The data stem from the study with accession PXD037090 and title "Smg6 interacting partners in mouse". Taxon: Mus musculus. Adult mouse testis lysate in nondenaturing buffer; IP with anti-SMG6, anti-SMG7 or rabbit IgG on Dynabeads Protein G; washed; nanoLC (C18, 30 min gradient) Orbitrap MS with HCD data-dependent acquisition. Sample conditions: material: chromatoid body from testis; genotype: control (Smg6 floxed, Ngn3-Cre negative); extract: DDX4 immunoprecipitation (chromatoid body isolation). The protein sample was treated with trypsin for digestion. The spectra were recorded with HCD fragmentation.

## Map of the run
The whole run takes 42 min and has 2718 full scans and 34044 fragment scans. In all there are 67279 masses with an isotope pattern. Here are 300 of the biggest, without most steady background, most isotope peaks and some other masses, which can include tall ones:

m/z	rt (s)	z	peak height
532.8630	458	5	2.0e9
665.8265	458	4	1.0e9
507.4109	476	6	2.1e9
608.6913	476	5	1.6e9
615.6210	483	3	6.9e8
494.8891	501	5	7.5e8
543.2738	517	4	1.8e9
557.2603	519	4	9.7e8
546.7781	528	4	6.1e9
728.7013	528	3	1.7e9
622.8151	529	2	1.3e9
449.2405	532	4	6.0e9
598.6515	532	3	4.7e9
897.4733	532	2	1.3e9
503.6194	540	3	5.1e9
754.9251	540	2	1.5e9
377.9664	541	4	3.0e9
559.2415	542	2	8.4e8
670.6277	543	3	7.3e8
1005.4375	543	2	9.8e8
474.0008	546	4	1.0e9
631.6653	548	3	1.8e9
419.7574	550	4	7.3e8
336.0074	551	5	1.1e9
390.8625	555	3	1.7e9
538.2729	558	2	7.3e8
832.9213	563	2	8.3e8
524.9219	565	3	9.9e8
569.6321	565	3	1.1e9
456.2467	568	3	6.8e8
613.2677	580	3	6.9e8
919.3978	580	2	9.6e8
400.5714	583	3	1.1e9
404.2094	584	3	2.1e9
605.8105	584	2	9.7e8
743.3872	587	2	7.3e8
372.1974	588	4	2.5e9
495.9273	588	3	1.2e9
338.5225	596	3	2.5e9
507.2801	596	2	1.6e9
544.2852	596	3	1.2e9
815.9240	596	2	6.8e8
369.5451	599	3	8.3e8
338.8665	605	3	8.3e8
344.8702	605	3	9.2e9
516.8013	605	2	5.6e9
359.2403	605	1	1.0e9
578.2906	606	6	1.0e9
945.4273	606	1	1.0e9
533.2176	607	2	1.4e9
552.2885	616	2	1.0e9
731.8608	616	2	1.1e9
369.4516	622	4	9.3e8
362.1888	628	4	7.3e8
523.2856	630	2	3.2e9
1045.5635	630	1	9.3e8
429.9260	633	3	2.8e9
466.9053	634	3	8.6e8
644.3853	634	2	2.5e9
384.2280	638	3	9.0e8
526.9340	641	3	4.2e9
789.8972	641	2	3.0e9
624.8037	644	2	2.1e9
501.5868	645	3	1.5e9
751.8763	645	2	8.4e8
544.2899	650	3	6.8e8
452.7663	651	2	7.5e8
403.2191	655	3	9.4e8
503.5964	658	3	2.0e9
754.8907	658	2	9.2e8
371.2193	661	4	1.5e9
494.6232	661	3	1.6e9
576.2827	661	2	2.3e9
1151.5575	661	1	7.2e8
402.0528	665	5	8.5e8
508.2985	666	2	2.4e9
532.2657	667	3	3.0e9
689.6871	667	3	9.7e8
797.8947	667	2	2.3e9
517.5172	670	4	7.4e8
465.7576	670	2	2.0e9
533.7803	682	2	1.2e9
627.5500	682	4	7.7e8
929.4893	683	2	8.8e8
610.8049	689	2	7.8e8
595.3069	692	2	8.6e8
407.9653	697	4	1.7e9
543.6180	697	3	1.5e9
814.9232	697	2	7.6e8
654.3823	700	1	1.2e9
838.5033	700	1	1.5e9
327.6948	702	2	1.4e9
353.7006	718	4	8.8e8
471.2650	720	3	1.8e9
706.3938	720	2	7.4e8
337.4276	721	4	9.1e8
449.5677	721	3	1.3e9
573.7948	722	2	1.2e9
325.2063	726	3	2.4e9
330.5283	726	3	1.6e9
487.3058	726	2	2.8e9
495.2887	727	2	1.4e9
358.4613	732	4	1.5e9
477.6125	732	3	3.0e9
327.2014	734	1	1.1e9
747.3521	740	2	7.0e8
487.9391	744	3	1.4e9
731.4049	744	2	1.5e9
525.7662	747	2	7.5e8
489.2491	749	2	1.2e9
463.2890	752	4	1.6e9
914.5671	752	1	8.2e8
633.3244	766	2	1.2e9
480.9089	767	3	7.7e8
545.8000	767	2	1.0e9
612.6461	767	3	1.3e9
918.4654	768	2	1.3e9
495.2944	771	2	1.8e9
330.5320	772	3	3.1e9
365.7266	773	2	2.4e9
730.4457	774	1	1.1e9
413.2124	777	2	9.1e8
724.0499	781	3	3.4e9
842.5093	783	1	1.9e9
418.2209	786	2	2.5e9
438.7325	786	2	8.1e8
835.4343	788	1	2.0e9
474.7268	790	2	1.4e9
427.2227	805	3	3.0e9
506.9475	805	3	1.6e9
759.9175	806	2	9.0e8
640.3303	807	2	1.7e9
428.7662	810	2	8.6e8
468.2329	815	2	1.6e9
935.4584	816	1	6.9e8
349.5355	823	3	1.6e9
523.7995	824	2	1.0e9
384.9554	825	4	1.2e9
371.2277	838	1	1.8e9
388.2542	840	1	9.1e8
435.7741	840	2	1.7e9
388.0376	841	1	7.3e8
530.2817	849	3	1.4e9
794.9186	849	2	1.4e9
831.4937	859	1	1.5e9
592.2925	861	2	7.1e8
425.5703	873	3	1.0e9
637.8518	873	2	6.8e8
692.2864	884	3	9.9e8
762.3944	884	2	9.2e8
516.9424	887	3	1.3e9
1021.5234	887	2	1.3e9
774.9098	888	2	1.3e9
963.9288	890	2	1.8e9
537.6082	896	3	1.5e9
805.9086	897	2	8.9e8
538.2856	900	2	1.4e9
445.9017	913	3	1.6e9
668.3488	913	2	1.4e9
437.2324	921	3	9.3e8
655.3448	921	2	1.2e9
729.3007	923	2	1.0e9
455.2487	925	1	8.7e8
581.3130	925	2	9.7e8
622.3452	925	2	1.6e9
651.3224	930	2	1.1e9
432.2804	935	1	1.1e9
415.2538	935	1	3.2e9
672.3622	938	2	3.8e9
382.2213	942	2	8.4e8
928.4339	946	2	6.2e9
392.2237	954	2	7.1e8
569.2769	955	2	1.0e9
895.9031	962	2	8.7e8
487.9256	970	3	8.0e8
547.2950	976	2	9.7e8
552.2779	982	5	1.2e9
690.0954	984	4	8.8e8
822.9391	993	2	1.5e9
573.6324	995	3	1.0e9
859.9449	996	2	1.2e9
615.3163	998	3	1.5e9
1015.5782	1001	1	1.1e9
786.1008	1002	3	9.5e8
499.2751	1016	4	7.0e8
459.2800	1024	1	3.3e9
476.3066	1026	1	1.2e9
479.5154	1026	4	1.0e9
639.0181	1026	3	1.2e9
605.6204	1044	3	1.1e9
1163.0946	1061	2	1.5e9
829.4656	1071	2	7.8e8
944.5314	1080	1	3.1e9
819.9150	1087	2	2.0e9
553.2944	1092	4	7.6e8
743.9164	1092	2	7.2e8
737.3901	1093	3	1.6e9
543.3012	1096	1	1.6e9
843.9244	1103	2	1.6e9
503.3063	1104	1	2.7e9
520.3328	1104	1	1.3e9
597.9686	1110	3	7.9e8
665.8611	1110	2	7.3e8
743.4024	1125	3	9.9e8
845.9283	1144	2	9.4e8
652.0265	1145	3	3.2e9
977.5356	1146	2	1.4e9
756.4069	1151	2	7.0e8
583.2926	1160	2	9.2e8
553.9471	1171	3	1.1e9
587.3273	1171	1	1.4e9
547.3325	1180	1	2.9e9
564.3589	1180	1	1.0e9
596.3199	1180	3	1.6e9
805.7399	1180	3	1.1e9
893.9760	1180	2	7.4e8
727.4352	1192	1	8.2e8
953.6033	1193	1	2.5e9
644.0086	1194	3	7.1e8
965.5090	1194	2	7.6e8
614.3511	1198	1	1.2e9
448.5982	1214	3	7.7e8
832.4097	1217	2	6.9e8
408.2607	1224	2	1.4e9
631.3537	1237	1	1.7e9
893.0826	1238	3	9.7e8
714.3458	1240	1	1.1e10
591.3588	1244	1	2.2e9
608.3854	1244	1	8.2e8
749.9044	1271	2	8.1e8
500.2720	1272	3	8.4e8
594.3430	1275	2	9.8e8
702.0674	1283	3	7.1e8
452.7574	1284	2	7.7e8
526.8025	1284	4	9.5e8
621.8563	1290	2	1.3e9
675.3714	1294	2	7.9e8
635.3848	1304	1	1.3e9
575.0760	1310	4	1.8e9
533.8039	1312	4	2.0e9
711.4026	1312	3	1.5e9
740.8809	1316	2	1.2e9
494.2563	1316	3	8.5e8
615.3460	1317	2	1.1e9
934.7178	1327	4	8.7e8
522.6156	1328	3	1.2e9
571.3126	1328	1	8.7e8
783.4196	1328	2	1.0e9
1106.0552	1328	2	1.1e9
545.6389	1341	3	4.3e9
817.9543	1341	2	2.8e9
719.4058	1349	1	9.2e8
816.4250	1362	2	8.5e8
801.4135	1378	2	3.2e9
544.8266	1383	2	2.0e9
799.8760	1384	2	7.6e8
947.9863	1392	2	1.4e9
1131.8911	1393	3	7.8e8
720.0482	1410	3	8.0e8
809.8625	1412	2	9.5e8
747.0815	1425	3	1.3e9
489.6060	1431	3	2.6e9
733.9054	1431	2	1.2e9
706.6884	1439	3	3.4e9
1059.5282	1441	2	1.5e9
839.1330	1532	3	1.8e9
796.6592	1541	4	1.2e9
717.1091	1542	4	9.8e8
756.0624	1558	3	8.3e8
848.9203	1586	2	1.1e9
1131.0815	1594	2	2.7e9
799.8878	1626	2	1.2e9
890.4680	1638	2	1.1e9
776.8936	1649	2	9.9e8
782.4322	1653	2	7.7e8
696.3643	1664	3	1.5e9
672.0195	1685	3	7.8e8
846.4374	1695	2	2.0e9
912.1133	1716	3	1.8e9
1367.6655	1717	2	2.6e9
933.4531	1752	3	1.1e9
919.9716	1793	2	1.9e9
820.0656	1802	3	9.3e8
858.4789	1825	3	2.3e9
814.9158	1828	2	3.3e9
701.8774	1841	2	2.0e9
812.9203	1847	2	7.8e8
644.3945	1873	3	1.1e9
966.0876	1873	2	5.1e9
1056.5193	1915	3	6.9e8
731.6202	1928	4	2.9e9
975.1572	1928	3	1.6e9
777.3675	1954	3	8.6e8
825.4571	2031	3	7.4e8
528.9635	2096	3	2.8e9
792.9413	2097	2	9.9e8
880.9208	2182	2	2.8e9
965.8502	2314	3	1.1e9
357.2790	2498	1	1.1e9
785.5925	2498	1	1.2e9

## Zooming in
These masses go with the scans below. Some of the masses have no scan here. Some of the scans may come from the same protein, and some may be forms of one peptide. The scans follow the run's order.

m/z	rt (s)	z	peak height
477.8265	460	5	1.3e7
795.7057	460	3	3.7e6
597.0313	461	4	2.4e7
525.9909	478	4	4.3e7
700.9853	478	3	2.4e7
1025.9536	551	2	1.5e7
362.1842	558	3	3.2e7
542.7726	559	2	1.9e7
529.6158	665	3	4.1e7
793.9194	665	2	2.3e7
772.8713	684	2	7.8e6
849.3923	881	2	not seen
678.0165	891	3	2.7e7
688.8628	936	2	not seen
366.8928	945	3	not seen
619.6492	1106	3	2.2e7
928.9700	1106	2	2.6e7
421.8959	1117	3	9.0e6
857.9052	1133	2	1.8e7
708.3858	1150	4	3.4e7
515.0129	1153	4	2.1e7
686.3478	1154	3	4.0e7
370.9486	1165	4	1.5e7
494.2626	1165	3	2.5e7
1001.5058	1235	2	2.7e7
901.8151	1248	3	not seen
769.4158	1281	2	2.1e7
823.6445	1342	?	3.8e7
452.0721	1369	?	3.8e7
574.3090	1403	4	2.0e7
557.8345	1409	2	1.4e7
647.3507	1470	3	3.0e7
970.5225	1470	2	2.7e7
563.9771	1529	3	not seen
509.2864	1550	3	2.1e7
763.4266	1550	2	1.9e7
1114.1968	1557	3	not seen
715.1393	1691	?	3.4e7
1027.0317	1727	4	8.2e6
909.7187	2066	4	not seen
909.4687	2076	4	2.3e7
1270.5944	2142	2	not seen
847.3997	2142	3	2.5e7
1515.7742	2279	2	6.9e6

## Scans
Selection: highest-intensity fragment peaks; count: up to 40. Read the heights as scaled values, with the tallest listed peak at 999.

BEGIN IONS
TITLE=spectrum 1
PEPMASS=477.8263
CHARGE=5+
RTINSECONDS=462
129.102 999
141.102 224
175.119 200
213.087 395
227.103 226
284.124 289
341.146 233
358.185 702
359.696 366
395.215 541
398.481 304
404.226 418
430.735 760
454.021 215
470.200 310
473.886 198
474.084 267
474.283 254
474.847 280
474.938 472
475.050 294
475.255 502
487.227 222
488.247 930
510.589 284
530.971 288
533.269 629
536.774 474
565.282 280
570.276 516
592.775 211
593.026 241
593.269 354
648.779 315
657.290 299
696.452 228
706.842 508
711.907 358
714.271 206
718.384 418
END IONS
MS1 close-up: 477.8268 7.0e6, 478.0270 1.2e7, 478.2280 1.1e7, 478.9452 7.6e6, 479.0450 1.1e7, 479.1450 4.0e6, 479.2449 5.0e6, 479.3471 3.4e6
Likeliest peptide: QRSDEDNKPDAGPDAAGKESAAR
Estimated probability: 0.99
From: A-kinase anchor protein 12 (Akap12, Q9WTQ5)
Peak labels: 175.119 is y1; 213.087 is int PD; 284.124 is int PDA; 341.146 is int PDAG; 358.185 is y11+++; 359.696 is y7++; 395.215 is y8++; 404.226 is y4; 430.735 is y9++; 470.200 is b4-NH3; 487.227 is b4; 488.247 is y10++; 533.269 is y5; 536.774 is y11++; 565.282 is y12++; 648.779 is b12-NH3++; 657.290 is b12++; 706.842 is y15++; 714.271 is b6-NH3; 718.384 is y7

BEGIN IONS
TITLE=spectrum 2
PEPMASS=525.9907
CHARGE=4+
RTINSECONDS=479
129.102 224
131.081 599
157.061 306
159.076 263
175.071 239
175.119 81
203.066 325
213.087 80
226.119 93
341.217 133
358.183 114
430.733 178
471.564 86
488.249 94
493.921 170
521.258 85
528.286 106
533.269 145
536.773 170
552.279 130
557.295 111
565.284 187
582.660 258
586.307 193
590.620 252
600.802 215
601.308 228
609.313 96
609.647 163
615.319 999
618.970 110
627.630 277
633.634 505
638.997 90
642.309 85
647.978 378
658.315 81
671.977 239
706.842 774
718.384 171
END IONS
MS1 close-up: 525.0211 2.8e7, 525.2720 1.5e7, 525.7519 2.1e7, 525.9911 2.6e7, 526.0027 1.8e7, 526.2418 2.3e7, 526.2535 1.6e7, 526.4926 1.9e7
Compared with scan 1, this peptide measures about 284.16 Da lighter. The peaks in common include that scan's y5, y7, y9++, y10++, y11++, y11+++, y12++ and y15++. Moved by the same mass: scan 1's b4 to 203.066 (b2 here).
Likeliest peptide: SDEDNKPDAGPDAAGKESAAR
Estimated probability: 0.99
From: A-kinase anchor protein 12 (Akap12, Q9WTQ5)
Peak labels: 131.081 is int SA-CO; 159.076 is int SA; 175.071 is a2; 175.119 is y1; 203.066 is b2; 213.087 is int PD; 226.119 is int AGP; 358.183 is y11+++; 430.733 is y9++; 471.564 is y15+++; 488.249 is y10++; 533.269 is y5; 536.773 is y11++; 552.279 is y17+++; 565.284 is y12++; 590.620 is y18+++; 600.802 is y13++; 601.308 is y13++ iso1; 633.634 is y19+++; 658.315 is y14++; 671.977 is y20+++; 706.842 is y15++; 718.384 is y7

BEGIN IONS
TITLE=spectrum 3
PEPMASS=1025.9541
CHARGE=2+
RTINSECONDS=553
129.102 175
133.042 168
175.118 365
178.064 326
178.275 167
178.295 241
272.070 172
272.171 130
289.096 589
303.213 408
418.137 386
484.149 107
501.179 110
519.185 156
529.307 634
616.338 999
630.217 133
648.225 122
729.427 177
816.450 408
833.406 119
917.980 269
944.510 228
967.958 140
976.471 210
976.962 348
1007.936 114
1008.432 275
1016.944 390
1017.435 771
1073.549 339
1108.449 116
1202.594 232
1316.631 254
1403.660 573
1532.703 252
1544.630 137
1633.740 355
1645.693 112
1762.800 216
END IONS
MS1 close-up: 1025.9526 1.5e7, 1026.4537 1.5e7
Likeliest peptide: C[+57.0215]QETESNEEQSISPEKR
Estimated probability: 0.99
From: A-kinase anchor protein 12 (Akap12, Q9WTQ5)
Peak labels: 133.042 is a1; 175.118 is y1; 272.070 is b2-NH3; 289.096 is b2; 303.213 is y2; 418.137 is b3; 501.179 is b4-H2O; 519.185 is b4; 529.307 is y4; 616.338 is y5; 630.217 is b5-H2O; 648.225 is b5; 729.427 is y6; 816.450 is y7; 944.510 is y8; 1016.944 is p-H2O++; 1017.435 is p-NH3++; 1073.549 is y9; 1202.594 is y10; 1316.631 is y11; 1403.660 is y12; 1532.703 is y13; 1633.740 is y14; 1762.800 is y15

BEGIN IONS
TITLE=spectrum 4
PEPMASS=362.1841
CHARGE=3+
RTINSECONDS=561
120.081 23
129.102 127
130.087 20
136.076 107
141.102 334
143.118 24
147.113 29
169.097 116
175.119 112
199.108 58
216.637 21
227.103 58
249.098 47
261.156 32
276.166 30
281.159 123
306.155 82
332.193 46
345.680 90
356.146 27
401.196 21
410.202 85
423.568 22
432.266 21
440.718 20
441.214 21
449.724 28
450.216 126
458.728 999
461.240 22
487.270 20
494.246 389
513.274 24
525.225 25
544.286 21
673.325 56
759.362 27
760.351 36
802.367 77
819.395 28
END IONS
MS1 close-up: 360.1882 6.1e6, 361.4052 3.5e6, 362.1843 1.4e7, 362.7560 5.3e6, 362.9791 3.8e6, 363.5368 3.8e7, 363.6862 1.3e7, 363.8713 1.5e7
Likeliest peptide: PAPEEERTR
Estimated probability: 0.99
From: Activator of 90 kDa heat shock protein ATPase homolog 1 (Ahsa1, Q8BK64)
Peak labels: 141.102 is a2; 169.097 is b2; 175.119 is y1; 199.108 is int PE-CO; 216.637 is y3++; 227.103 is int PE; 276.166 is y2; 281.159 is y4++; 306.155 is y7+++; 345.680 is y5++; 356.146 is int PEE; 401.196 is y6-H2O++; 410.202 is y6++; 432.266 is y3; 449.724 is y7-H2O++; 450.216 is y7-NH3++; 458.728 is y7++; 494.246 is y8++; 544.286 is y4-NH3; 673.325 is y5-NH3; 802.367 is y6-NH3; 819.395 is y6

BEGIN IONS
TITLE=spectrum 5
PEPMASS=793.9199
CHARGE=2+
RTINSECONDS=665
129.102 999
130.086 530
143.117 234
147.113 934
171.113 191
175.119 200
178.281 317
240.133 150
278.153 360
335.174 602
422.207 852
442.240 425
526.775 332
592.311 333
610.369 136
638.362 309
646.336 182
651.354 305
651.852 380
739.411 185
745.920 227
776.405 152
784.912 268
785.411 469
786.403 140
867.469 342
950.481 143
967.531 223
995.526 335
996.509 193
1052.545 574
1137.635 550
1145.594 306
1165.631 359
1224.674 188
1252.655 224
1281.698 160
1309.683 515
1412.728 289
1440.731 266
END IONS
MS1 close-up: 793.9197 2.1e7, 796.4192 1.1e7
Likeliest peptide: VADRPVTQQGLSGMK
Estimated probability: 0.99
From: Intraflagellar transport protein 74 homolog (Ift74, Q8BKE9)
Peak labels: 129.102 is y1-H2O; 130.086 is y1-NH3; 143.117 is a2; 147.113 is y1; 171.113 is b2; 278.153 is y2; 335.174 is y3; 422.207 is y4; 442.240 is b4; 526.775 is b10++; 592.311 is y6; 610.369 is a6; 638.362 is b6; 646.336 is b13-H2O++; 651.354 is y12++; 651.852 is y12++ iso1; 739.411 is b7; 784.912 is p-H2O++; 785.411 is p-NH3++; 867.469 is b8; 967.531 is a9; 995.526 is b9; 1052.545 is b10; 1137.635 is a11; 1145.594 is y11; 1165.631 is b11; 1224.674 is a12; 1252.655 is b12; 1281.698 is a13; 1309.683 is b13; 1412.728 is a14; 1440.731 is b14

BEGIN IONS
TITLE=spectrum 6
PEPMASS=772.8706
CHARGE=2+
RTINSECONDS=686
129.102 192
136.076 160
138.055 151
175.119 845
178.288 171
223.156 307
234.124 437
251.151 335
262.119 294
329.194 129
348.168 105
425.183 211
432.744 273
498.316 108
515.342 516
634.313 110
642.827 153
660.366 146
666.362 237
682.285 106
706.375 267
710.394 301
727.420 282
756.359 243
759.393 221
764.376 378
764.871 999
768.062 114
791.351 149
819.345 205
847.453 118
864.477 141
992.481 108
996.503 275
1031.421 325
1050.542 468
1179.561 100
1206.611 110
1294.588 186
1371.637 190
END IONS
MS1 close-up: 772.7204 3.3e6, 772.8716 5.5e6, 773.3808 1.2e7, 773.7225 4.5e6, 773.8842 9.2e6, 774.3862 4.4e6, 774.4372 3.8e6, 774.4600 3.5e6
Likeliest peptide: HLDFQEDEREVK
Estimated probability: 0.90
From: Serine/threonine-protein kinase ATR (Atr, Q9JKK8)
Peak labels: 129.102 is y1-H2O; 223.156 is a2; 251.151 is b2; 348.168 is b3-H2O; 660.366 is y5; 1179.561 is y9; 1294.588 is y10
Further peaks fit a co-eluting peptide: NFYQEHPDLARR (2+), giving 175.119 is y1; 262.119 is b2; 425.183 is b3; 515.342 is y4; 682.285 is b5; 727.420 is y6; 819.345 is b6; 864.477 is y7; 1031.421 is b8; 1371.637 is b11

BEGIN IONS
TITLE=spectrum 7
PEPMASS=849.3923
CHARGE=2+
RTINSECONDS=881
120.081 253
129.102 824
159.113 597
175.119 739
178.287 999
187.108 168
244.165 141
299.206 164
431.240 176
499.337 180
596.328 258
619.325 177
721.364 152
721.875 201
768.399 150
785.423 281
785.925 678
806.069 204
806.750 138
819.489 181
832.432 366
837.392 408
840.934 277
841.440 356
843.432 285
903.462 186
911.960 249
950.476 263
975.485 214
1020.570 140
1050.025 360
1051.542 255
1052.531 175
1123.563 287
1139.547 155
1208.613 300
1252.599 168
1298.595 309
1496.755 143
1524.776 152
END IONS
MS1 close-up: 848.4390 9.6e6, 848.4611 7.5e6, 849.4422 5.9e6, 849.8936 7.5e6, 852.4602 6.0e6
Likeliest peptide: SVDGSNSTLSMSTHFK
Estimated probability: 0.90
From: Serine/threonine-protein kinase ATR (Atr, Q9JKK8)
Peak labels: 120.081 is imm F; 129.102 is y1-H2O; 159.113 is a2; 187.108 is b2; 431.240 is y3; 619.325 is y5; 837.392 is y7; 950.476 is y8; 1252.599 is y11

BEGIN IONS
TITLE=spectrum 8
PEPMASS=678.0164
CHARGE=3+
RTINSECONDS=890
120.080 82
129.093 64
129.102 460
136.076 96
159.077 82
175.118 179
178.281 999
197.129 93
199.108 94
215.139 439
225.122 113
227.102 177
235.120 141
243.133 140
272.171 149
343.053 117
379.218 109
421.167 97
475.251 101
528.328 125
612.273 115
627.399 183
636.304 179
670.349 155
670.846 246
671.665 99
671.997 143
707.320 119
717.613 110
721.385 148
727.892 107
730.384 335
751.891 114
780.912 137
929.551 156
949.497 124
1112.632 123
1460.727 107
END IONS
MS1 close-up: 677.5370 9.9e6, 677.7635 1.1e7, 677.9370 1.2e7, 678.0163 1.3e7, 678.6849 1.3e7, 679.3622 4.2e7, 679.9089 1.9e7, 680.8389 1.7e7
Likeliest peptide: ELASATPEEYNTVVQKPR
Estimated probability: 0.90
From: a variant or close relative of Serine/threonine-protein kinase ATR (Atr, Q9JKK8)
Peak labels: 136.076 is imm Y; 175.118 is y1; 215.139 is a2; 225.122 is b2-H2O; 243.133 is b2; 272.171 is y2; 528.328 is y4; 627.399 is y5; 670.349 is b7; 721.385 is y12-H2O++; 730.384 is y12++; 780.912 is y13++

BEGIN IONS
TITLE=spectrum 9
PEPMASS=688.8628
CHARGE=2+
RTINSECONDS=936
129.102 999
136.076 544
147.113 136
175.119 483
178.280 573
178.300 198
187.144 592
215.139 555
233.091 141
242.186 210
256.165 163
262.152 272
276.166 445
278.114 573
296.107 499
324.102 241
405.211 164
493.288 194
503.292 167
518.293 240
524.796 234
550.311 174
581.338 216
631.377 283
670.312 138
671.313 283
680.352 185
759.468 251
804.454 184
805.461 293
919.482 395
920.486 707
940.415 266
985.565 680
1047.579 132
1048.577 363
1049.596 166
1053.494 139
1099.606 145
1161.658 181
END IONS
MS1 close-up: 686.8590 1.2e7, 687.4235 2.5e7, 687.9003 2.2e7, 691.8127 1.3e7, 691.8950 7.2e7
Likeliest peptide: YNNPEKLLETR
Estimated probability: 0.99
From: Peptide-N(4)-(N-acetyl-beta-glucosaminyl)asparagine amidase (Ngly1, Q9JI78)
Peak labels: 136.076 is imm Y; 175.119 is y1; 276.166 is y2; 278.114 is b2; 405.211 is y3; 493.288 is y8++; 518.293 is y4; 550.311 is y9++; 631.377 is y5; 680.352 is p-NH3++; 759.468 is y6; 985.565 is y8; 1099.606 is y9
Further peaks fit a co-eluting peptide: TLLKDTTVTGLGR (2+), giving 215.139 is b2; 503.292 is y5; 804.454 is y8; 919.482 is y9; 1047.579 is y10

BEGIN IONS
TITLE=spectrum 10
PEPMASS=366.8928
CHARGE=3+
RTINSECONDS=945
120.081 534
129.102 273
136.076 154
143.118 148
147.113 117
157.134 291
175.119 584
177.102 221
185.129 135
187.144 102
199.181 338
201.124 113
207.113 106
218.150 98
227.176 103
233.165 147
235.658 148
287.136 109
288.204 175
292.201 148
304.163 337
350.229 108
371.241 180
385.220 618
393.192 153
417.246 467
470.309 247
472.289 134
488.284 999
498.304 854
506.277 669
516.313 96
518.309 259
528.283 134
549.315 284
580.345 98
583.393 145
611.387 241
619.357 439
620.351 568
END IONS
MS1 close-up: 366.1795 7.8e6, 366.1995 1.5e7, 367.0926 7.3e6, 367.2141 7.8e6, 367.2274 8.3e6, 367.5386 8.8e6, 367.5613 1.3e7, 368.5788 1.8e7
Likeliest peptide: IRDLIAIER
Estimated probability: 0.99
From: Peptide-N(4)-(N-acetyl-beta-glucosaminyl)asparagine amidase (Ngly1, Q9JI78)
Peak labels: 175.119 is y1; 287.136 is y2-NH3; 304.163 is y2; 385.220 is b3; 417.246 is y3; 470.309 is a4; 488.284 is y4; 498.304 is b4; 583.393 is a5; 611.387 is b5

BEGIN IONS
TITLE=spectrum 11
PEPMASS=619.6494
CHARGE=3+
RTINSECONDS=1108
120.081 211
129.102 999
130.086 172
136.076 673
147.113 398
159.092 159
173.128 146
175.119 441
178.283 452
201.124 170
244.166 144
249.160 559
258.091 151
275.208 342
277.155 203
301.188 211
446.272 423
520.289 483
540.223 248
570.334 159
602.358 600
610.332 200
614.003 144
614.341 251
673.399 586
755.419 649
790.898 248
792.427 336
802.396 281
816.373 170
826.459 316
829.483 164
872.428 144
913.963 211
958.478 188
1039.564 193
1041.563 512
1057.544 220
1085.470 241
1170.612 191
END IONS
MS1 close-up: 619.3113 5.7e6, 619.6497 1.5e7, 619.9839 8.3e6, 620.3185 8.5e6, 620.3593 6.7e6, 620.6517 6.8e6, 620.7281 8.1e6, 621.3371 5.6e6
Likeliest peptide: LYAAMHEPDGVAGVSAIR
Estimated probability: 0.99
From: Serine/threonine-protein kinase ATR (Atr, Q9JKK8)
Peak labels: 136.076 is imm Y; 175.119 is y1; 249.160 is a2; 277.155 is b2; 446.272 is y4; 602.358 is y6; 673.399 is y7; 790.898 is y16++; 816.373 is b7; 829.483 is y9; 872.428 is y17++; 1041.563 is y11; 1085.470 is b10; 1170.612 is y12

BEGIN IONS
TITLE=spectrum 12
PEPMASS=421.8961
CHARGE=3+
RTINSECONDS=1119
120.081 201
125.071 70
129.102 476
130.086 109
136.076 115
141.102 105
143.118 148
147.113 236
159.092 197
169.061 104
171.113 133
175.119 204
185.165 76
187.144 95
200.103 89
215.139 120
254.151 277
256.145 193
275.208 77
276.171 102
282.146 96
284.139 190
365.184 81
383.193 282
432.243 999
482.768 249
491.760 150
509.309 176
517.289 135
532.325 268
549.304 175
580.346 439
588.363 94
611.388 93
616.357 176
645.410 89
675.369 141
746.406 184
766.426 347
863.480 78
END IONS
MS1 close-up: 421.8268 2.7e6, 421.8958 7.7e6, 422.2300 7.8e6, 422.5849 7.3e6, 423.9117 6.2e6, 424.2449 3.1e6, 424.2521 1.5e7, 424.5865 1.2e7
Likeliest peptide: EGITPWASFKK
Estimated probability: 0.99
From: A-kinase anchor protein 12 (Akap12, Q9WTQ5)
Peak labels: 120.081 is imm F; 129.102 is y1-H2O; 130.086 is y1-NH3; 143.118 is int GI-CO; 147.113 is y1; 159.092 is imm W; 169.061 is b2-H2O; 171.113 is int GI; 187.144 is int IT-CO; 215.139 is int IT; 256.145 is int PW-CO; 275.208 is y2; 276.171 is int FK; 282.146 is b3-H2O; 284.139 is int PW; 383.193 is b4-H2O; 432.243 is y7++; 482.768 is y8++; 509.309 is y4; 580.346 is y5; 766.426 is y6; 863.480 is y7

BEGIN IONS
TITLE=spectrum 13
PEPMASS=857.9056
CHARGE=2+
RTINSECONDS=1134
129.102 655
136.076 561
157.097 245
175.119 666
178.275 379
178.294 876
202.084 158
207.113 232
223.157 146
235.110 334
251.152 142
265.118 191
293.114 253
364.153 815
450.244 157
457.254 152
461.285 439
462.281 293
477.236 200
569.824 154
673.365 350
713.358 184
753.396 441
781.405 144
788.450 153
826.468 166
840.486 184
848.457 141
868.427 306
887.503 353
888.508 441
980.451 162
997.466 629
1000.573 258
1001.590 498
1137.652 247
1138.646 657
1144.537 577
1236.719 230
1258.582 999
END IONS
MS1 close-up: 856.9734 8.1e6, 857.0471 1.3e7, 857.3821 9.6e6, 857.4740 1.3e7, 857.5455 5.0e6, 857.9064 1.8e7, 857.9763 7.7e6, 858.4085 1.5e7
Likeliest peptide: GVSNVNFEDYQSVTR
Estimated probability: 0.99
From: Serine/threonine-protein kinase ATR (Atr, Q9JKK8)
Peak labels: 129.102 is a2; 136.076 is imm Y; 157.097 is b2; 175.119 is y1; 753.396 is y6; 868.427 is y7; 980.451 is y8-NH3; 997.466 is y8; 1144.537 is y9; 1258.582 is y10

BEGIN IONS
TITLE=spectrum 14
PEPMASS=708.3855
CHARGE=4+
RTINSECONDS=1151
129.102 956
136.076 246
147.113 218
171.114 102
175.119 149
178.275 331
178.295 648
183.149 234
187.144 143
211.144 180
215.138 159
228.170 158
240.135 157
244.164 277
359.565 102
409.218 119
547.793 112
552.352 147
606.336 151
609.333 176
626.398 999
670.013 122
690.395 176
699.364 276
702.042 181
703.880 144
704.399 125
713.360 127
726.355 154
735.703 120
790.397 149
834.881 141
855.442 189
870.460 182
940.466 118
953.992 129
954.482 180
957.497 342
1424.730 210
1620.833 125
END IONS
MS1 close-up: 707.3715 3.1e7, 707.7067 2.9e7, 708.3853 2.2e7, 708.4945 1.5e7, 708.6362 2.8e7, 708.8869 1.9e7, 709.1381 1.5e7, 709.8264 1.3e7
Likeliest peptide: KVQFSQHPAAAKLPLEQSEDPAGLIR
Estimated probability: 0.90
From: Peptide-N(4)-(N-acetyl-beta-glucosaminyl)asparagine amidase (Ngly1, Q9JI78)
Peak labels: 175.119 is y1; 211.144 is b2-NH3; 228.170 is b2; 240.135 is int PAA; 547.793 is b10++; 552.352 is int PAAAKL; 626.398 is y6; 703.880 is p-H2O++++; 735.703 is b20+++; 855.442 is b7; 870.460 is y8; 940.466 is y9-NH3; 957.497 is y9; 1424.730 is y13

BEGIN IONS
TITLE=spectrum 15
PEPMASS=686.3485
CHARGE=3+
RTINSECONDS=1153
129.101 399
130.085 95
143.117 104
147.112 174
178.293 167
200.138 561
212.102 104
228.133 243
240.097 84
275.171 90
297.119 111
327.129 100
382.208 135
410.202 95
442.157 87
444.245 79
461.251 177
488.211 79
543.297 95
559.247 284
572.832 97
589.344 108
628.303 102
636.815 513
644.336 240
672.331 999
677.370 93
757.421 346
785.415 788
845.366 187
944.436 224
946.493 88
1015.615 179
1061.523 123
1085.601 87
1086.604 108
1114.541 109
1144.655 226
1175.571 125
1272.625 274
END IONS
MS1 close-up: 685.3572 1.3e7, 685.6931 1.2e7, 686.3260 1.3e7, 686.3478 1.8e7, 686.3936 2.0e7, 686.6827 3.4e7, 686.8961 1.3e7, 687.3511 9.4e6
Likeliest peptide: SRDEALLPNDDELKWGAK
Estimated probability: 0.99
From: Peptide-N(4)-(N-acetyl-beta-glucosaminyl)asparagine amidase (Ngly1, Q9JI78)
Peak labels: 129.101 is y1-H2O; 130.085 is y1-NH3; 147.112 is y1; 200.138 is y2-H2O; 212.102 is int PN; 275.171 is y3; 327.129 is int PND; 442.157 is int PNDD; 461.251 is y4; 488.211 is b4; 559.247 is b5; 589.344 is y5; 628.303 is y11-NH3++; 636.815 is y11++; 644.336 is a6; 672.331 is b6; 757.421 is a7; 785.415 is b7; 946.493 is y8; 1061.523 is y9; 1175.571 is y10; 1272.625 is y11

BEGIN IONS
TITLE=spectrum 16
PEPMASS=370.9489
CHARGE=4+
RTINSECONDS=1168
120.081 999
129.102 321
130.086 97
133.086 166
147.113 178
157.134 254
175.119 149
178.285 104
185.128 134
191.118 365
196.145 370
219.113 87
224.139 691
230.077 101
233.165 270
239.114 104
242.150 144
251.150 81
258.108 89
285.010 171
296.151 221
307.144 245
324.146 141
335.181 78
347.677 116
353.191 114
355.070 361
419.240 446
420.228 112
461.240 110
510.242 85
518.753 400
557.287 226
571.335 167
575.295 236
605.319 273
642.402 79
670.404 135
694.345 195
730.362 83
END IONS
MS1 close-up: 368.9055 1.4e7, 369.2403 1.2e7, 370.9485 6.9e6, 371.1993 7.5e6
Likeliest peptide: LAFIDNLHHLC[+57.0215]K
Estimated probability: 0.99
From: Serine/threonine-protein kinase ATR (Atr, Q9JKK8)
Peak labels: 120.081 is imm F; 129.102 is y1-H2O; 130.086 is y1-NH3; 147.113 is y1; 157.134 is a2; 185.128 is b2; 307.144 is y2; 347.677 is y5++; 420.228 is y3; 461.240 is y7++; 510.242 is y8-NH3++; 518.753 is y8++; 557.287 is y4; 575.295 is y9++; 694.345 is y5

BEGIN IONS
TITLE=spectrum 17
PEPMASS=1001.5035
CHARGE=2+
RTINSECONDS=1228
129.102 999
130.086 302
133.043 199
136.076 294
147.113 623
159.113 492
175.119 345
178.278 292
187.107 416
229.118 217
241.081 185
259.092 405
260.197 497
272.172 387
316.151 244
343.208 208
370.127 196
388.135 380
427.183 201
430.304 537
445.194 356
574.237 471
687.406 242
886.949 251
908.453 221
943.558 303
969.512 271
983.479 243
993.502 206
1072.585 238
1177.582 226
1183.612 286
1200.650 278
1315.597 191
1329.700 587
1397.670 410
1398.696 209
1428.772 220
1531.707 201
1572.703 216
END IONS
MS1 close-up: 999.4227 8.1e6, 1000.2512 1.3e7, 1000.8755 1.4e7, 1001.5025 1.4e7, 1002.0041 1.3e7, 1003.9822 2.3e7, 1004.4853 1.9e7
Likeliest peptide: SVEEEVEQEKQAADGIIK
Estimated probability: 0.99
From: Intraflagellar transport protein 74 homolog (Ift74, Q8BKE9)
Peak labels: 129.102 is y1-H2O; 130.086 is y1-NH3; 147.113 is y1; 159.113 is a2; 187.107 is b2; 229.118 is int VE; 241.081 is int EE-H2O; 259.092 is int EE; 260.197 is y2; 316.151 is b3; 370.127 is int EEE-H2O; 388.135 is int EEE; 427.183 is b4-H2O; 430.304 is y4; 445.194 is b4; 574.237 is b5; 687.406 is y7; 908.453 is y16++; 943.558 is y9; 1200.650 is y11; 1315.597 is b11; 1329.700 is y12; 1428.772 is y13; 1572.703 is b14

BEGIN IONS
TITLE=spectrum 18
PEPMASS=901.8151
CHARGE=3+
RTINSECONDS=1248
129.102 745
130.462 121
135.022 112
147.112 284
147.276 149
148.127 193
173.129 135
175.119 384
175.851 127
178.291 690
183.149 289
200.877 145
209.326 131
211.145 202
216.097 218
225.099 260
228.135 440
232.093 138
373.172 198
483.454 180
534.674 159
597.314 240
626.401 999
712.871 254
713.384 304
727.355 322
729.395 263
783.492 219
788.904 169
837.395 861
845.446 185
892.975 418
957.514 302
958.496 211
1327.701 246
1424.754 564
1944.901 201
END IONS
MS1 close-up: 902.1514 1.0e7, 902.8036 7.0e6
Likeliest peptide: VQFSQHPAAAKLPLEQSEDPAGLIR with an M+1 precursor
Estimated probability: 0.90
From: Peptide-N(4)-(N-acetyl-beta-glucosaminyl)asparagine amidase (Ngly1, Q9JI78)
Peak labels: 175.119 is y1; 228.135 is b2; 626.401 is y6; 712.871 is y13++; 727.355 is b6; 957.514 is y9; 1327.701 is y12; 1424.754 is y13

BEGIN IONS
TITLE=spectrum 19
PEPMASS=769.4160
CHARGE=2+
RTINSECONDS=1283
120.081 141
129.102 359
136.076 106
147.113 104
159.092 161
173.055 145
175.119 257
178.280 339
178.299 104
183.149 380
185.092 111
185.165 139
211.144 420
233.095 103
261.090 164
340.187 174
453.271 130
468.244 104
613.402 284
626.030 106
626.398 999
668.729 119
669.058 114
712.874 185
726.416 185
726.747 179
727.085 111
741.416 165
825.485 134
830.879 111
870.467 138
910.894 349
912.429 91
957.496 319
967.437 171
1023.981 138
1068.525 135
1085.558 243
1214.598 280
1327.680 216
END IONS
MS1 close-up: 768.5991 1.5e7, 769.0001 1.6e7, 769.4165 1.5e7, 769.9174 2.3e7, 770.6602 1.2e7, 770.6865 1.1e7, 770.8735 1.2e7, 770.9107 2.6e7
Relative to scan 14, this peptide measures about 1292.70 Da lighter. The peaks in common include scan 14's y1, y6, y8 and y9.
Likeliest peptide: LPLEQSEDPAGLIR
Estimated probability: 0.99
From: Peptide-N(4)-(N-acetyl-beta-glucosaminyl)asparagine amidase (Ngly1, Q9JI78)
Peak labels: 175.119 is y1; 183.149 is a2; 211.144 is b2; 340.187 is int PLE; 453.271 is b4; 468.244 is int PLEQ; 626.398 is y6; 712.874 is y13++; 870.467 is y8; 912.429 is b8; 957.496 is y9; 1068.525 is y10-NH3; 1085.558 is y10; 1214.598 is y11; 1327.680 is y12

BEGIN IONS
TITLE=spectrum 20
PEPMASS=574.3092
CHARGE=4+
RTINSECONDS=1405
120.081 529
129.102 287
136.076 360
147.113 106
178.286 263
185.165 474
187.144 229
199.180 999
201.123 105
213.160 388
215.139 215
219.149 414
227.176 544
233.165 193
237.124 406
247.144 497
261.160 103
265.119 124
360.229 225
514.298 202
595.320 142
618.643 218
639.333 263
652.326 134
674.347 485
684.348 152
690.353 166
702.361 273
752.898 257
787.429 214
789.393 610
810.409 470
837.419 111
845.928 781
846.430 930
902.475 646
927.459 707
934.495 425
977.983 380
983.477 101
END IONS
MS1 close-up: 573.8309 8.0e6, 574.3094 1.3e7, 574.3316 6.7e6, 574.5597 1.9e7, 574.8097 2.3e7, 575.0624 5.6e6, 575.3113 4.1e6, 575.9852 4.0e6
Likeliest peptide: LLLTYADNILRNPSDEKYR
Estimated probability: 0.90
From: Peptide-N(4)-(N-acetyl-beta-glucosaminyl)asparagine amidase (Ngly1, Q9JI78)
Peak labels: 136.076 is imm Y; 199.180 is a2; 227.176 is b2; 595.320 is y4; 618.643 is y15+++; 639.333 is y10++; 652.326 is y16+++; 752.898 is y12++; 810.409 is y13++; 837.419 is y14-NH3++; 845.928 is y14++; 846.430 is y14++ iso1; 927.459 is y15++; 977.983 is y16++

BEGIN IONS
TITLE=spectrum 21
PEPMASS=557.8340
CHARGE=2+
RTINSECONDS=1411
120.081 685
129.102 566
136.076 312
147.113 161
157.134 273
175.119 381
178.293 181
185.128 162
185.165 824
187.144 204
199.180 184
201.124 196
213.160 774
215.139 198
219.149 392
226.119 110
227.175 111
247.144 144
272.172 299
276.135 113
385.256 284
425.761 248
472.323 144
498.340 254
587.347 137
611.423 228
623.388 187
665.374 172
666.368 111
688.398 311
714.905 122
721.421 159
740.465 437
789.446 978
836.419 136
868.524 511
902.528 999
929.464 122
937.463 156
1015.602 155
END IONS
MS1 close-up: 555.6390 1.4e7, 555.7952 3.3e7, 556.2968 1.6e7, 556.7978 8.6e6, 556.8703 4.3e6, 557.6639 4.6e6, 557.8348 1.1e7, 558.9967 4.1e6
Likeliest peptide: VFQELLLPR
Estimated probability: 0.99
From: Serine/threonine-protein kinase ATR (Atr, Q9JKK8)
Peak labels: 120.081 is imm F; 175.119 is y1; 219.149 is a2; 247.144 is b2; 272.172 is y2; 385.256 is y3; 425.761 is y7-H2O++; 498.340 is y4; 611.423 is y5; 740.465 is y6; 868.524 is y7; 1015.602 is y8
Further peaks fit a co-eluting peptide: VLITTDLLAR (2+), giving 213.160 is b2; 472.323 is y4; 587.347 is y5; 688.398 is y6; 789.446 is y7; 902.528 is y8

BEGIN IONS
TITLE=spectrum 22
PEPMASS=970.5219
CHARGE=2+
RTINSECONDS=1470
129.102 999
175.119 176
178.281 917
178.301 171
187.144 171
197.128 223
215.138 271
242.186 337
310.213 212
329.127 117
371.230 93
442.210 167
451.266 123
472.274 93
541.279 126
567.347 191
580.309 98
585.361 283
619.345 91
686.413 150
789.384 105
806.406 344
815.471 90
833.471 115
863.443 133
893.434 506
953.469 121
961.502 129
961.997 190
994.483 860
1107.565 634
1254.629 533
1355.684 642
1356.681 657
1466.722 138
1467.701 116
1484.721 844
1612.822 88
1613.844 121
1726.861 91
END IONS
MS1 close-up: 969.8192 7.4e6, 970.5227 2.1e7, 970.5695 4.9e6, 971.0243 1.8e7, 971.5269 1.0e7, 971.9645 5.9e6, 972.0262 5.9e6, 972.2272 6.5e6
Likeliest peptide: ITLKETFLTSPEELYR
Estimated probability: 0.99
From: Activator of 90 kDa heat shock protein ATPase homolog 1 (Ahsa1, Q8BK64)
Peak labels: 175.119 is y1; 187.144 is a2; 197.128 is b2-H2O; 215.138 is b2; 242.186 is int LK; 310.213 is b3-H2O; 371.230 is int LKE; 451.266 is y3; 472.274 is int TLKE; 567.347 is b5-H2O; 580.309 is y4; 585.361 is b5; 686.413 is b6; 789.384 is y6-NH3; 806.406 is y6; 815.471 is b7-H2O; 833.471 is b7; 893.434 is y7; 961.997 is p-NH3++; 994.483 is y8; 1107.565 is y9; 1254.629 is y10; 1355.684 is y11; 1356.681 is y11 iso1; 1466.722 is y12-H2O; 1467.701 is y12-NH3; 1484.721 is y12; 1612.822 is y13

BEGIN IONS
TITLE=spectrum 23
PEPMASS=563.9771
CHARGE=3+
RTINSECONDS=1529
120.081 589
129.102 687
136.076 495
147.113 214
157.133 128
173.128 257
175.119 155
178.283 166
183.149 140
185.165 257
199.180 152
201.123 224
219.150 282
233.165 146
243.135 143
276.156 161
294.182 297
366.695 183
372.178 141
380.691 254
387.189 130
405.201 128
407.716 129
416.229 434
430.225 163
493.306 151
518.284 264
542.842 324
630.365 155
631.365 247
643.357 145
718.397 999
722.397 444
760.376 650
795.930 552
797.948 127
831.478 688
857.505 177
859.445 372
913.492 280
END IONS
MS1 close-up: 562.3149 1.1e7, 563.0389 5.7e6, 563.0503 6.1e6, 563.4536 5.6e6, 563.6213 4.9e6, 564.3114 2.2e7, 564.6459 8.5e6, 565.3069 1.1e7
Likeliest peptide: VFDRQNVLSLLEEK
Estimated probability: 0.99
From: Fibronectin type 3 and ankyrin repeat domains 1 protein (Fank1, Q9DAM9)
Peak labels: 120.081 is imm F; 129.102 is y1-H2O; 147.113 is y1; 173.128 is int LS-CO; 201.123 is int LS; 219.150 is a2; 243.135 is int LE; 276.156 is y2; 372.178 is b6-NH3++; 380.691 is b6++; 387.189 is y3-H2O; 405.201 is y3; 430.225 is b7++; 518.284 is y4; 631.365 is y5; 718.397 is y6; 722.397 is y12++; 760.376 is b6; 795.930 is y13++; 831.478 is y7; 859.445 is b7

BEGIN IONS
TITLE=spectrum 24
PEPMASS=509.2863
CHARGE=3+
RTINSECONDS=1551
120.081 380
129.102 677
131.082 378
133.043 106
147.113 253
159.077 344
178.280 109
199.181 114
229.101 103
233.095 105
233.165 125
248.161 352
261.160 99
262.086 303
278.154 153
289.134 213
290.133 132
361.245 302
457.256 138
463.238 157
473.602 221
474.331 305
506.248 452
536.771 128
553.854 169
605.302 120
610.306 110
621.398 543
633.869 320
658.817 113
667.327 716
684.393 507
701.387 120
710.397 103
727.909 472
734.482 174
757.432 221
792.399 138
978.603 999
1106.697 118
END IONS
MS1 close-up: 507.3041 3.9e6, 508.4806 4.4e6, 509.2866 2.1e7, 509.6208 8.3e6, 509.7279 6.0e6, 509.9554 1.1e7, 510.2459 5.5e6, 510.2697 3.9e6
Likeliest peptide: ASTC[+57.0215]KPFLFLLTK
Estimated probability: 0.99
From: Serine/threonine-protein kinase ATR (Atr, Q9JKK8)
Peak labels: 120.081 is imm F; 129.102 is y1-H2O; 131.082 is a2; 133.043 is imm C(cam); 147.113 is y1; 159.077 is b2; 233.165 is int FL-CO; 248.161 is y2; 261.160 is int FL; 262.086 is int TC[+57.0215]; 289.134 is int C[+57.0215]K; 361.245 is y3; 474.331 is y4; 553.854 is y9++; 621.398 is y5; 633.869 is y10++; 684.393 is y11++; 727.909 is y12++; 734.482 is y6; 978.603 is y8; 1106.697 is y9

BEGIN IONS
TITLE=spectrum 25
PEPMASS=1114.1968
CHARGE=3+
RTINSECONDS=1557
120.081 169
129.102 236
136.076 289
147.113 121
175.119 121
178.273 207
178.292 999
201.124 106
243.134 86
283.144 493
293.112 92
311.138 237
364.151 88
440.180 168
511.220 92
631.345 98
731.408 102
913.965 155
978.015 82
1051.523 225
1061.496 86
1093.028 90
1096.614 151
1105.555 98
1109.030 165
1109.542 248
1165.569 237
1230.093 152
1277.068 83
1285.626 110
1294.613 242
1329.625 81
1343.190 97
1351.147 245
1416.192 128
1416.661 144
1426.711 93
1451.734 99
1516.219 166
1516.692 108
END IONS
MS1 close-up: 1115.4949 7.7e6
Likeliest peptide: FYEAELEELDFQGATEESRQHINTWVAK
Estimated probability: 0.90
From: Serpin B6 (Serpinb6, Q60854)
Peak labels: 120.081 is imm F; 129.102 is y1-H2O; 136.076 is imm Y; 147.113 is y1; 201.124 is y2-NH3; 243.134 is int EL; 283.144 is a2; 293.112 is int YE; 311.138 is b2; 364.151 is int YEA; 440.180 is b3; 511.220 is b4; 913.965 is y16++; 1051.523 is y18++; 1109.030 is y19++; 1165.569 is y20++; 1230.093 is y21++; 1285.626 is y22-H2O++; 1294.613 is y22++; 1351.147 is y23++; 1451.734 is y12-NH3

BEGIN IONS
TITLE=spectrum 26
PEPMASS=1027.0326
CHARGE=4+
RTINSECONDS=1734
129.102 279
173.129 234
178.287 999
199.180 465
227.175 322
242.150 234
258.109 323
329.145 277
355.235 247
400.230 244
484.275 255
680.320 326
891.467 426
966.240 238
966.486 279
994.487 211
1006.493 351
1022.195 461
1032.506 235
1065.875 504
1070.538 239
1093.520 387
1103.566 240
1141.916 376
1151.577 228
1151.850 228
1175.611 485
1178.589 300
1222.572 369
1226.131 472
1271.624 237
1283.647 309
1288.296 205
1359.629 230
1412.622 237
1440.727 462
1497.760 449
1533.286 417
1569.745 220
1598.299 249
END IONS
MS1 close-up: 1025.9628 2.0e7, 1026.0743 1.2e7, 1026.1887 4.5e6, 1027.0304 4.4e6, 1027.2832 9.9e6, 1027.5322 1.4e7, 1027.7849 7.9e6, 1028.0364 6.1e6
Likeliest peptide: ILQEAQNLMALTNVDTPLKGGLNTPLHESDFSGVTPQR
Estimated probability: 0.90
From: Cell division cycle 5-like protein (Cdc5l, Q6A068)
Peak labels: 199.180 is a2; 227.175 is b2; 242.150 is int LQ; 258.109 is int QE; 329.145 is int QEA; 355.235 is b3; 400.230 is y3; 484.275 is b4; 680.320 is y12++; 891.467 is y8; 1006.493 is y9; 1022.195 is y29+++; 1065.875 is y30+++; 1070.538 is y20++; 1093.520 is y10; 1103.566 is y31+++; 1175.611 is y22++; 1222.572 is y11; 1226.131 is y23++; 1283.647 is y24++; 1359.629 is y12; 1569.745 is y14; 1598.299 is y30++

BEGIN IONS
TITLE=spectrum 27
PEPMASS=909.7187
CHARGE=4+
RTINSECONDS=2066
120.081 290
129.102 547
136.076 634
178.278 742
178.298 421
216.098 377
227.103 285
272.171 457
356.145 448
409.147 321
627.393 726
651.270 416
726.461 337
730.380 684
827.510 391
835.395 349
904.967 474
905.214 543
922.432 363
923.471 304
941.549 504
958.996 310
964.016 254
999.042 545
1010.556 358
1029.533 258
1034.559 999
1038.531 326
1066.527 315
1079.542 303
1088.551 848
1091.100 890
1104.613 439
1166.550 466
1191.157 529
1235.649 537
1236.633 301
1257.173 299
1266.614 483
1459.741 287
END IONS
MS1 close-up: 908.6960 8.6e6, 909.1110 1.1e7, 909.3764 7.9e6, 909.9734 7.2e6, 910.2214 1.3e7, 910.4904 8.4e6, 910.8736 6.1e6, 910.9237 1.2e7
Likeliest peptide: unassigned

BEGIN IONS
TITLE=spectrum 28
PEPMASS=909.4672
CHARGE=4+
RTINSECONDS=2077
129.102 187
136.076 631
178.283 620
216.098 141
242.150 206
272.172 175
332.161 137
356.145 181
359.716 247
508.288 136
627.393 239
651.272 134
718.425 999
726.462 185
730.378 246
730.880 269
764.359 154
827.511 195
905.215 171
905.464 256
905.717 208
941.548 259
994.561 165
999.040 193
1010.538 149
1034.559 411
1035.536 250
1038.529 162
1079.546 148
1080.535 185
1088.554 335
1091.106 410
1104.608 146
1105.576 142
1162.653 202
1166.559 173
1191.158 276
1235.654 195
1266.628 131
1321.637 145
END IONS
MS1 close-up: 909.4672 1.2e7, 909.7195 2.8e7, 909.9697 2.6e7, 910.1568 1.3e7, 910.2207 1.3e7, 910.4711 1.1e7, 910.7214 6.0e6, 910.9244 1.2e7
Relative to scan 8, the neutral mass is about 1602.81 Da heavier. Recurring here: scan 8's y2, y5 and y12++.
Likeliest peptide: [+42.0106]-GDHGLELASMIPALRELASATPEEYNTVVQKPR
Estimated probability: 0.90
From: a variant or close relative of Serine/threonine-protein kinase ATR (Atr, Q9JKK8)
Peak labels: 136.076 is imm Y; 272.172 is y2; 332.161 is int SMI; 356.145 is int PEE; 627.393 is y5; 651.272 is b6; 726.462 is y6; 730.378 is y12++; 730.880 is y12++ iso1; 764.359 is b7; 827.511 is y7; 905.215 is p-NH3++++; 905.464 is p-NH3++++ iso1; 905.717 is p-NH3++++ iso2; 941.548 is y8; 1038.529 is y28+++; 1079.546 is b21-H2O++; 1088.554 is b21++; 1104.608 is y9; 1166.559 is b11

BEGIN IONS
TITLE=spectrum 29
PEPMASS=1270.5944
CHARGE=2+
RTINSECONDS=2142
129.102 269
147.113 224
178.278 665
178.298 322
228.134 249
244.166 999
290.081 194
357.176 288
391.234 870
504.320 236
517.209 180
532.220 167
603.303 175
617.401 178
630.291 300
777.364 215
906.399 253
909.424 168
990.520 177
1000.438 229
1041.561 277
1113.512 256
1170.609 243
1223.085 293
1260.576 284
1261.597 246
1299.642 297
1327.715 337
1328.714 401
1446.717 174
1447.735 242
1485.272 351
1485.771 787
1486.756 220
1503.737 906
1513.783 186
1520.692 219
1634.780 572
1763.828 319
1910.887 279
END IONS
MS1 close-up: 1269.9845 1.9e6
Likeliest peptide: GAVEC[+57.0215]LFEMGFEEGETHLIFPK
Estimated probability: 0.99
From: Peptide-N(4)-(N-acetyl-beta-glucosaminyl)asparagine amidase (Ngly1, Q9JI78)
Peak labels: 129.102 is y1-H2O; 147.113 is y1; 228.134 is b3; 244.166 is y2; 290.081 is int EC[+57.0215]; 357.176 is b4; 391.234 is y3; 504.320 is y4; 517.209 is b5; 617.401 is y5; 630.291 is b6; 777.364 is b7; 906.399 is b8; 1041.561 is y9; 1170.609 is y10; 1261.597 is p-H2O++; 1299.642 is y11; 1446.717 is y12; 1503.737 is y13; 1634.780 is y14; 1763.828 is y15; 1910.887 is y16

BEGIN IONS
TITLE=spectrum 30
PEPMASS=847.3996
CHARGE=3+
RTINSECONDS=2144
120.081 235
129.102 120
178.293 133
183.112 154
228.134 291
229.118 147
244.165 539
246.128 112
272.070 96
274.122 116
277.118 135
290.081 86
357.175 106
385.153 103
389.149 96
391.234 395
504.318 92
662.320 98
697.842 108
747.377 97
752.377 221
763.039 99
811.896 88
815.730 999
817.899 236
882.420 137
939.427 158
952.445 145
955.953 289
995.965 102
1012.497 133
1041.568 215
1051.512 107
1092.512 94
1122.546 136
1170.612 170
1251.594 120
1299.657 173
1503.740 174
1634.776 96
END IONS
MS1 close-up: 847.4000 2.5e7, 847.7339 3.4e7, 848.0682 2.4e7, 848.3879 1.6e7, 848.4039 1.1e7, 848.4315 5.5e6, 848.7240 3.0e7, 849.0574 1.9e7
Same neutral mass as scan 29, in a different charge state and at about the same time. Shared peaks include that scan's y2, y3, y4, y9, y10, y11, y13 and y14.
Likeliest peptide: GAVEC[+57.0215]LFEMGFEEGETHLIFPK
Estimated probability: 0.99
From: Peptide-N(4)-(N-acetyl-beta-glucosaminyl)asparagine amidase (Ngly1, Q9JI78)
Peak labels: 120.081 is imm F; 129.102 is y1-H2O; 228.134 is b3; 229.118 is int VE; 244.165 is y2; 246.128 is int C[+57.0215]L-CO; 272.070 is int EC[+57.0215]-H2O; 274.122 is int C[+57.0215]L; 277.118 is int FE; 290.081 is int EC[+57.0215]; 357.175 is b4; 389.149 is int VEC[+57.0215]; 391.234 is y3; 504.318 is y4; 752.377 is y13++; 817.899 is y14++; 882.420 is y15++; 955.953 is y16++; 1012.497 is y17++; 1041.568 is y9; 1092.512 is y18++; 1170.612 is y10; 1299.657 is y11; 1503.740 is y13; 1634.776 is y14

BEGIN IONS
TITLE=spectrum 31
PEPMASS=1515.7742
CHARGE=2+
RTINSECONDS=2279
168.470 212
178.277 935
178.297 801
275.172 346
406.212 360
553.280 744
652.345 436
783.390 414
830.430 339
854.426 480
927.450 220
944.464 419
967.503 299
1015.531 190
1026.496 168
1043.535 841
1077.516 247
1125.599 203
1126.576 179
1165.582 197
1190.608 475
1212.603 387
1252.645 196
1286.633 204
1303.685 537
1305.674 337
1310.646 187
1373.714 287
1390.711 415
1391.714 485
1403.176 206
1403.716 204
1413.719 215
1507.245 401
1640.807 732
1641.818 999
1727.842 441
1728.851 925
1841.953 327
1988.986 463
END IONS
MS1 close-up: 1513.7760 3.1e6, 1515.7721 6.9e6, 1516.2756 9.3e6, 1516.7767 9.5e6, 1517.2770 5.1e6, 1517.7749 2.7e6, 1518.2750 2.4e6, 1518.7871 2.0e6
Likeliest peptide: ILGEDSSKNVFLSPMSISSALAMVFMGAK
Estimated probability: 0.99
From: Serpin B6 (Serpinb6, Q60854)
Peak labels: 275.172 is y3; 406.212 is y4; 553.280 is y5; 652.345 is y6; 783.390 is y7; 830.430 is b8; 854.426 is y8; 927.450 is b9-NH3; 944.464 is b9; 967.503 is y9; 1026.496 is b10-NH3; 1043.535 is b10; 1125.599 is y11; 1190.608 is b11; 1212.603 is y12; 1303.685 is b12; 1373.714 is b13-NH3; 1390.711 is b13; 1391.714 is b13 iso1; 1507.245 is p-NH3++; 1640.807 is y16; 1641.818 is y16 iso1; 1727.842 is y17

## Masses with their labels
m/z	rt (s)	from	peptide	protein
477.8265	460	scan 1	QRSDEDNKPDAGPDAAGKESAAR	Akap12
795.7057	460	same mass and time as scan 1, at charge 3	QRSDEDNKPDAGPDAAGKESAAR	Akap12
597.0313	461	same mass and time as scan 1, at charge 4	QRSDEDNKPDAGPDAAGKESAAR	Akap12
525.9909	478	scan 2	SDEDNKPDAGPDAAGKESAAR	Akap12
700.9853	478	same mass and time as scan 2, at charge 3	SDEDNKPDAGPDAAGKESAAR	Akap12
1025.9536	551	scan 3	C[+57.0215]QETESNEEQSISPEKR	Akap12
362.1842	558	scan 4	PAPEEERTR	Ahsa1
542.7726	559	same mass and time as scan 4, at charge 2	PAPEEERTR	Ahsa1
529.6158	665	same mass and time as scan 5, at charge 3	VADRPVTQQGLSGMK	Ift74
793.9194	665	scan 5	VADRPVTQQGLSGMK	Ift74
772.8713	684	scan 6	HLDFQEDEREVK	Atr
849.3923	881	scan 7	SVDGSNSTLSMSTHFK	Atr
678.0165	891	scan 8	ELASATPEEYNTVVQKPR	a variant or close relative of Atr
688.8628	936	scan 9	YNNPEKLLETR	Ngly1
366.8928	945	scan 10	IRDLIAIER	Ngly1
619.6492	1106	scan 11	LYAAMHEPDGVAGVSAIR	Atr
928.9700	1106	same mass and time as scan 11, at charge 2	LYAAMHEPDGVAGVSAIR	Atr
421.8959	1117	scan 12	EGITPWASFKK	Akap12
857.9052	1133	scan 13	GVSNVNFEDYQSVTR	Atr
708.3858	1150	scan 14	KVQFSQHPAAAKLPLEQSEDPAGLIR	Ngly1
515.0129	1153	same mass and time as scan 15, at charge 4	SRDEALLPNDDELKWGAK	Ngly1
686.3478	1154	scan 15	SRDEALLPNDDELKWGAK	Ngly1
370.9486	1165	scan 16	LAFIDNLHHLC[+57.0215]K	Atr
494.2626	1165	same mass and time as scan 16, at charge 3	LAFIDNLHHLC[+57.0215]K	Atr
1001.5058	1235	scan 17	SVEEEVEQEKQAADGIIK	Ift74
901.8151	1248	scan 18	VQFSQHPAAAKLPLEQSEDPAGLIR with an M+1 precursor	Ngly1
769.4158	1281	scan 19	LPLEQSEDPAGLIR	Ngly1
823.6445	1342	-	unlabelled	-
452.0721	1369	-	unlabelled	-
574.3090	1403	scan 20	LLLTYADNILRNPSDEKYR	Ngly1
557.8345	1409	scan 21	VFQELLLPR	Atr
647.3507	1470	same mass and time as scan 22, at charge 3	ITLKETFLTSPEELYR	Ahsa1
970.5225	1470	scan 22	ITLKETFLTSPEELYR	Ahsa1
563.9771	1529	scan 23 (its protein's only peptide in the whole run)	VFDRQNVLSLLEEK	Fank1 (rests on one peptide)
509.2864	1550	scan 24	ASTC[+57.0215]KPFLFLLTK	Atr
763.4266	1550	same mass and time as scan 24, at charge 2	ASTC[+57.0215]KPFLFLLTK	Atr
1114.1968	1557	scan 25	FYEAELEELDFQGATEESRQHINTWVAK	Serpinb6
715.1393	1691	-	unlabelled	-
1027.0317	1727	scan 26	ILQEAQNLMALTNVDTPLKGGLNTPLHESDFSGVTPQR	Cdc5l
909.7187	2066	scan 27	unlabelled	-
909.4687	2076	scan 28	[+42.0106]-GDHGLELASMIPALRELASATPEEYNTVVQKPR	a variant or close relative of Atr
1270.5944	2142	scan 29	GAVEC[+57.0215]LFEMGFEEGETHLIFPK	Ngly1
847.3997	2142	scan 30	GAVEC[+57.0215]LFEMGFEEGETHLIFPK	Ngly1
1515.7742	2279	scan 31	ILGEDSSKNVFLSPMSISSALAMVFMGAK	Serpinb6

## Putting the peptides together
- Scans 1, 2, 3 and 12: 4 peptides of A-kinase anchor protein 12 (Akap12, Q9WTQ5). These scans cover residues 591-601, 1280-1296 and 1467-1489 of its 1684 residues.
- Scans 4 and 22: 2 peptides of Activator of 90 kDa heat shock protein ATPase homolog 1 (Ahsa1, Q8BK64). These scans cover residues 209-224 and 308-316 of its 338 residues.
- Scans 5 and 17: 2 peptides of Intraflagellar transport protein 74 homolog (Ift74, Q8BKE9). These scans cover residues 67-81 and 203-220 of its 600 residues.
- Scans 6, 7, 8, 11, 13, 16, 21, 24 and 28: 9 peptides of Serine/threonine-protein kinase ATR (Atr, Q9JKK8) or of its close relatives.
- Scans 9, 10, 14, 15, 18, 19, 20, 29 and 30: 8 peptides of Peptide-N(4)-(N-acetyl-beta-glucosaminyl)asparagine amidase (Ngly1, Q9JI78). These scans cover residues 34-52, 70-91, 101-109, 119-144, 256-273 and 292-302 of its 651 residues.
- Scans 25 and 31: 2 peptides of Serpin B6 (Serpinb6, Q60854). These scans cover residues 18-46 and 115-142 of its 378 residues.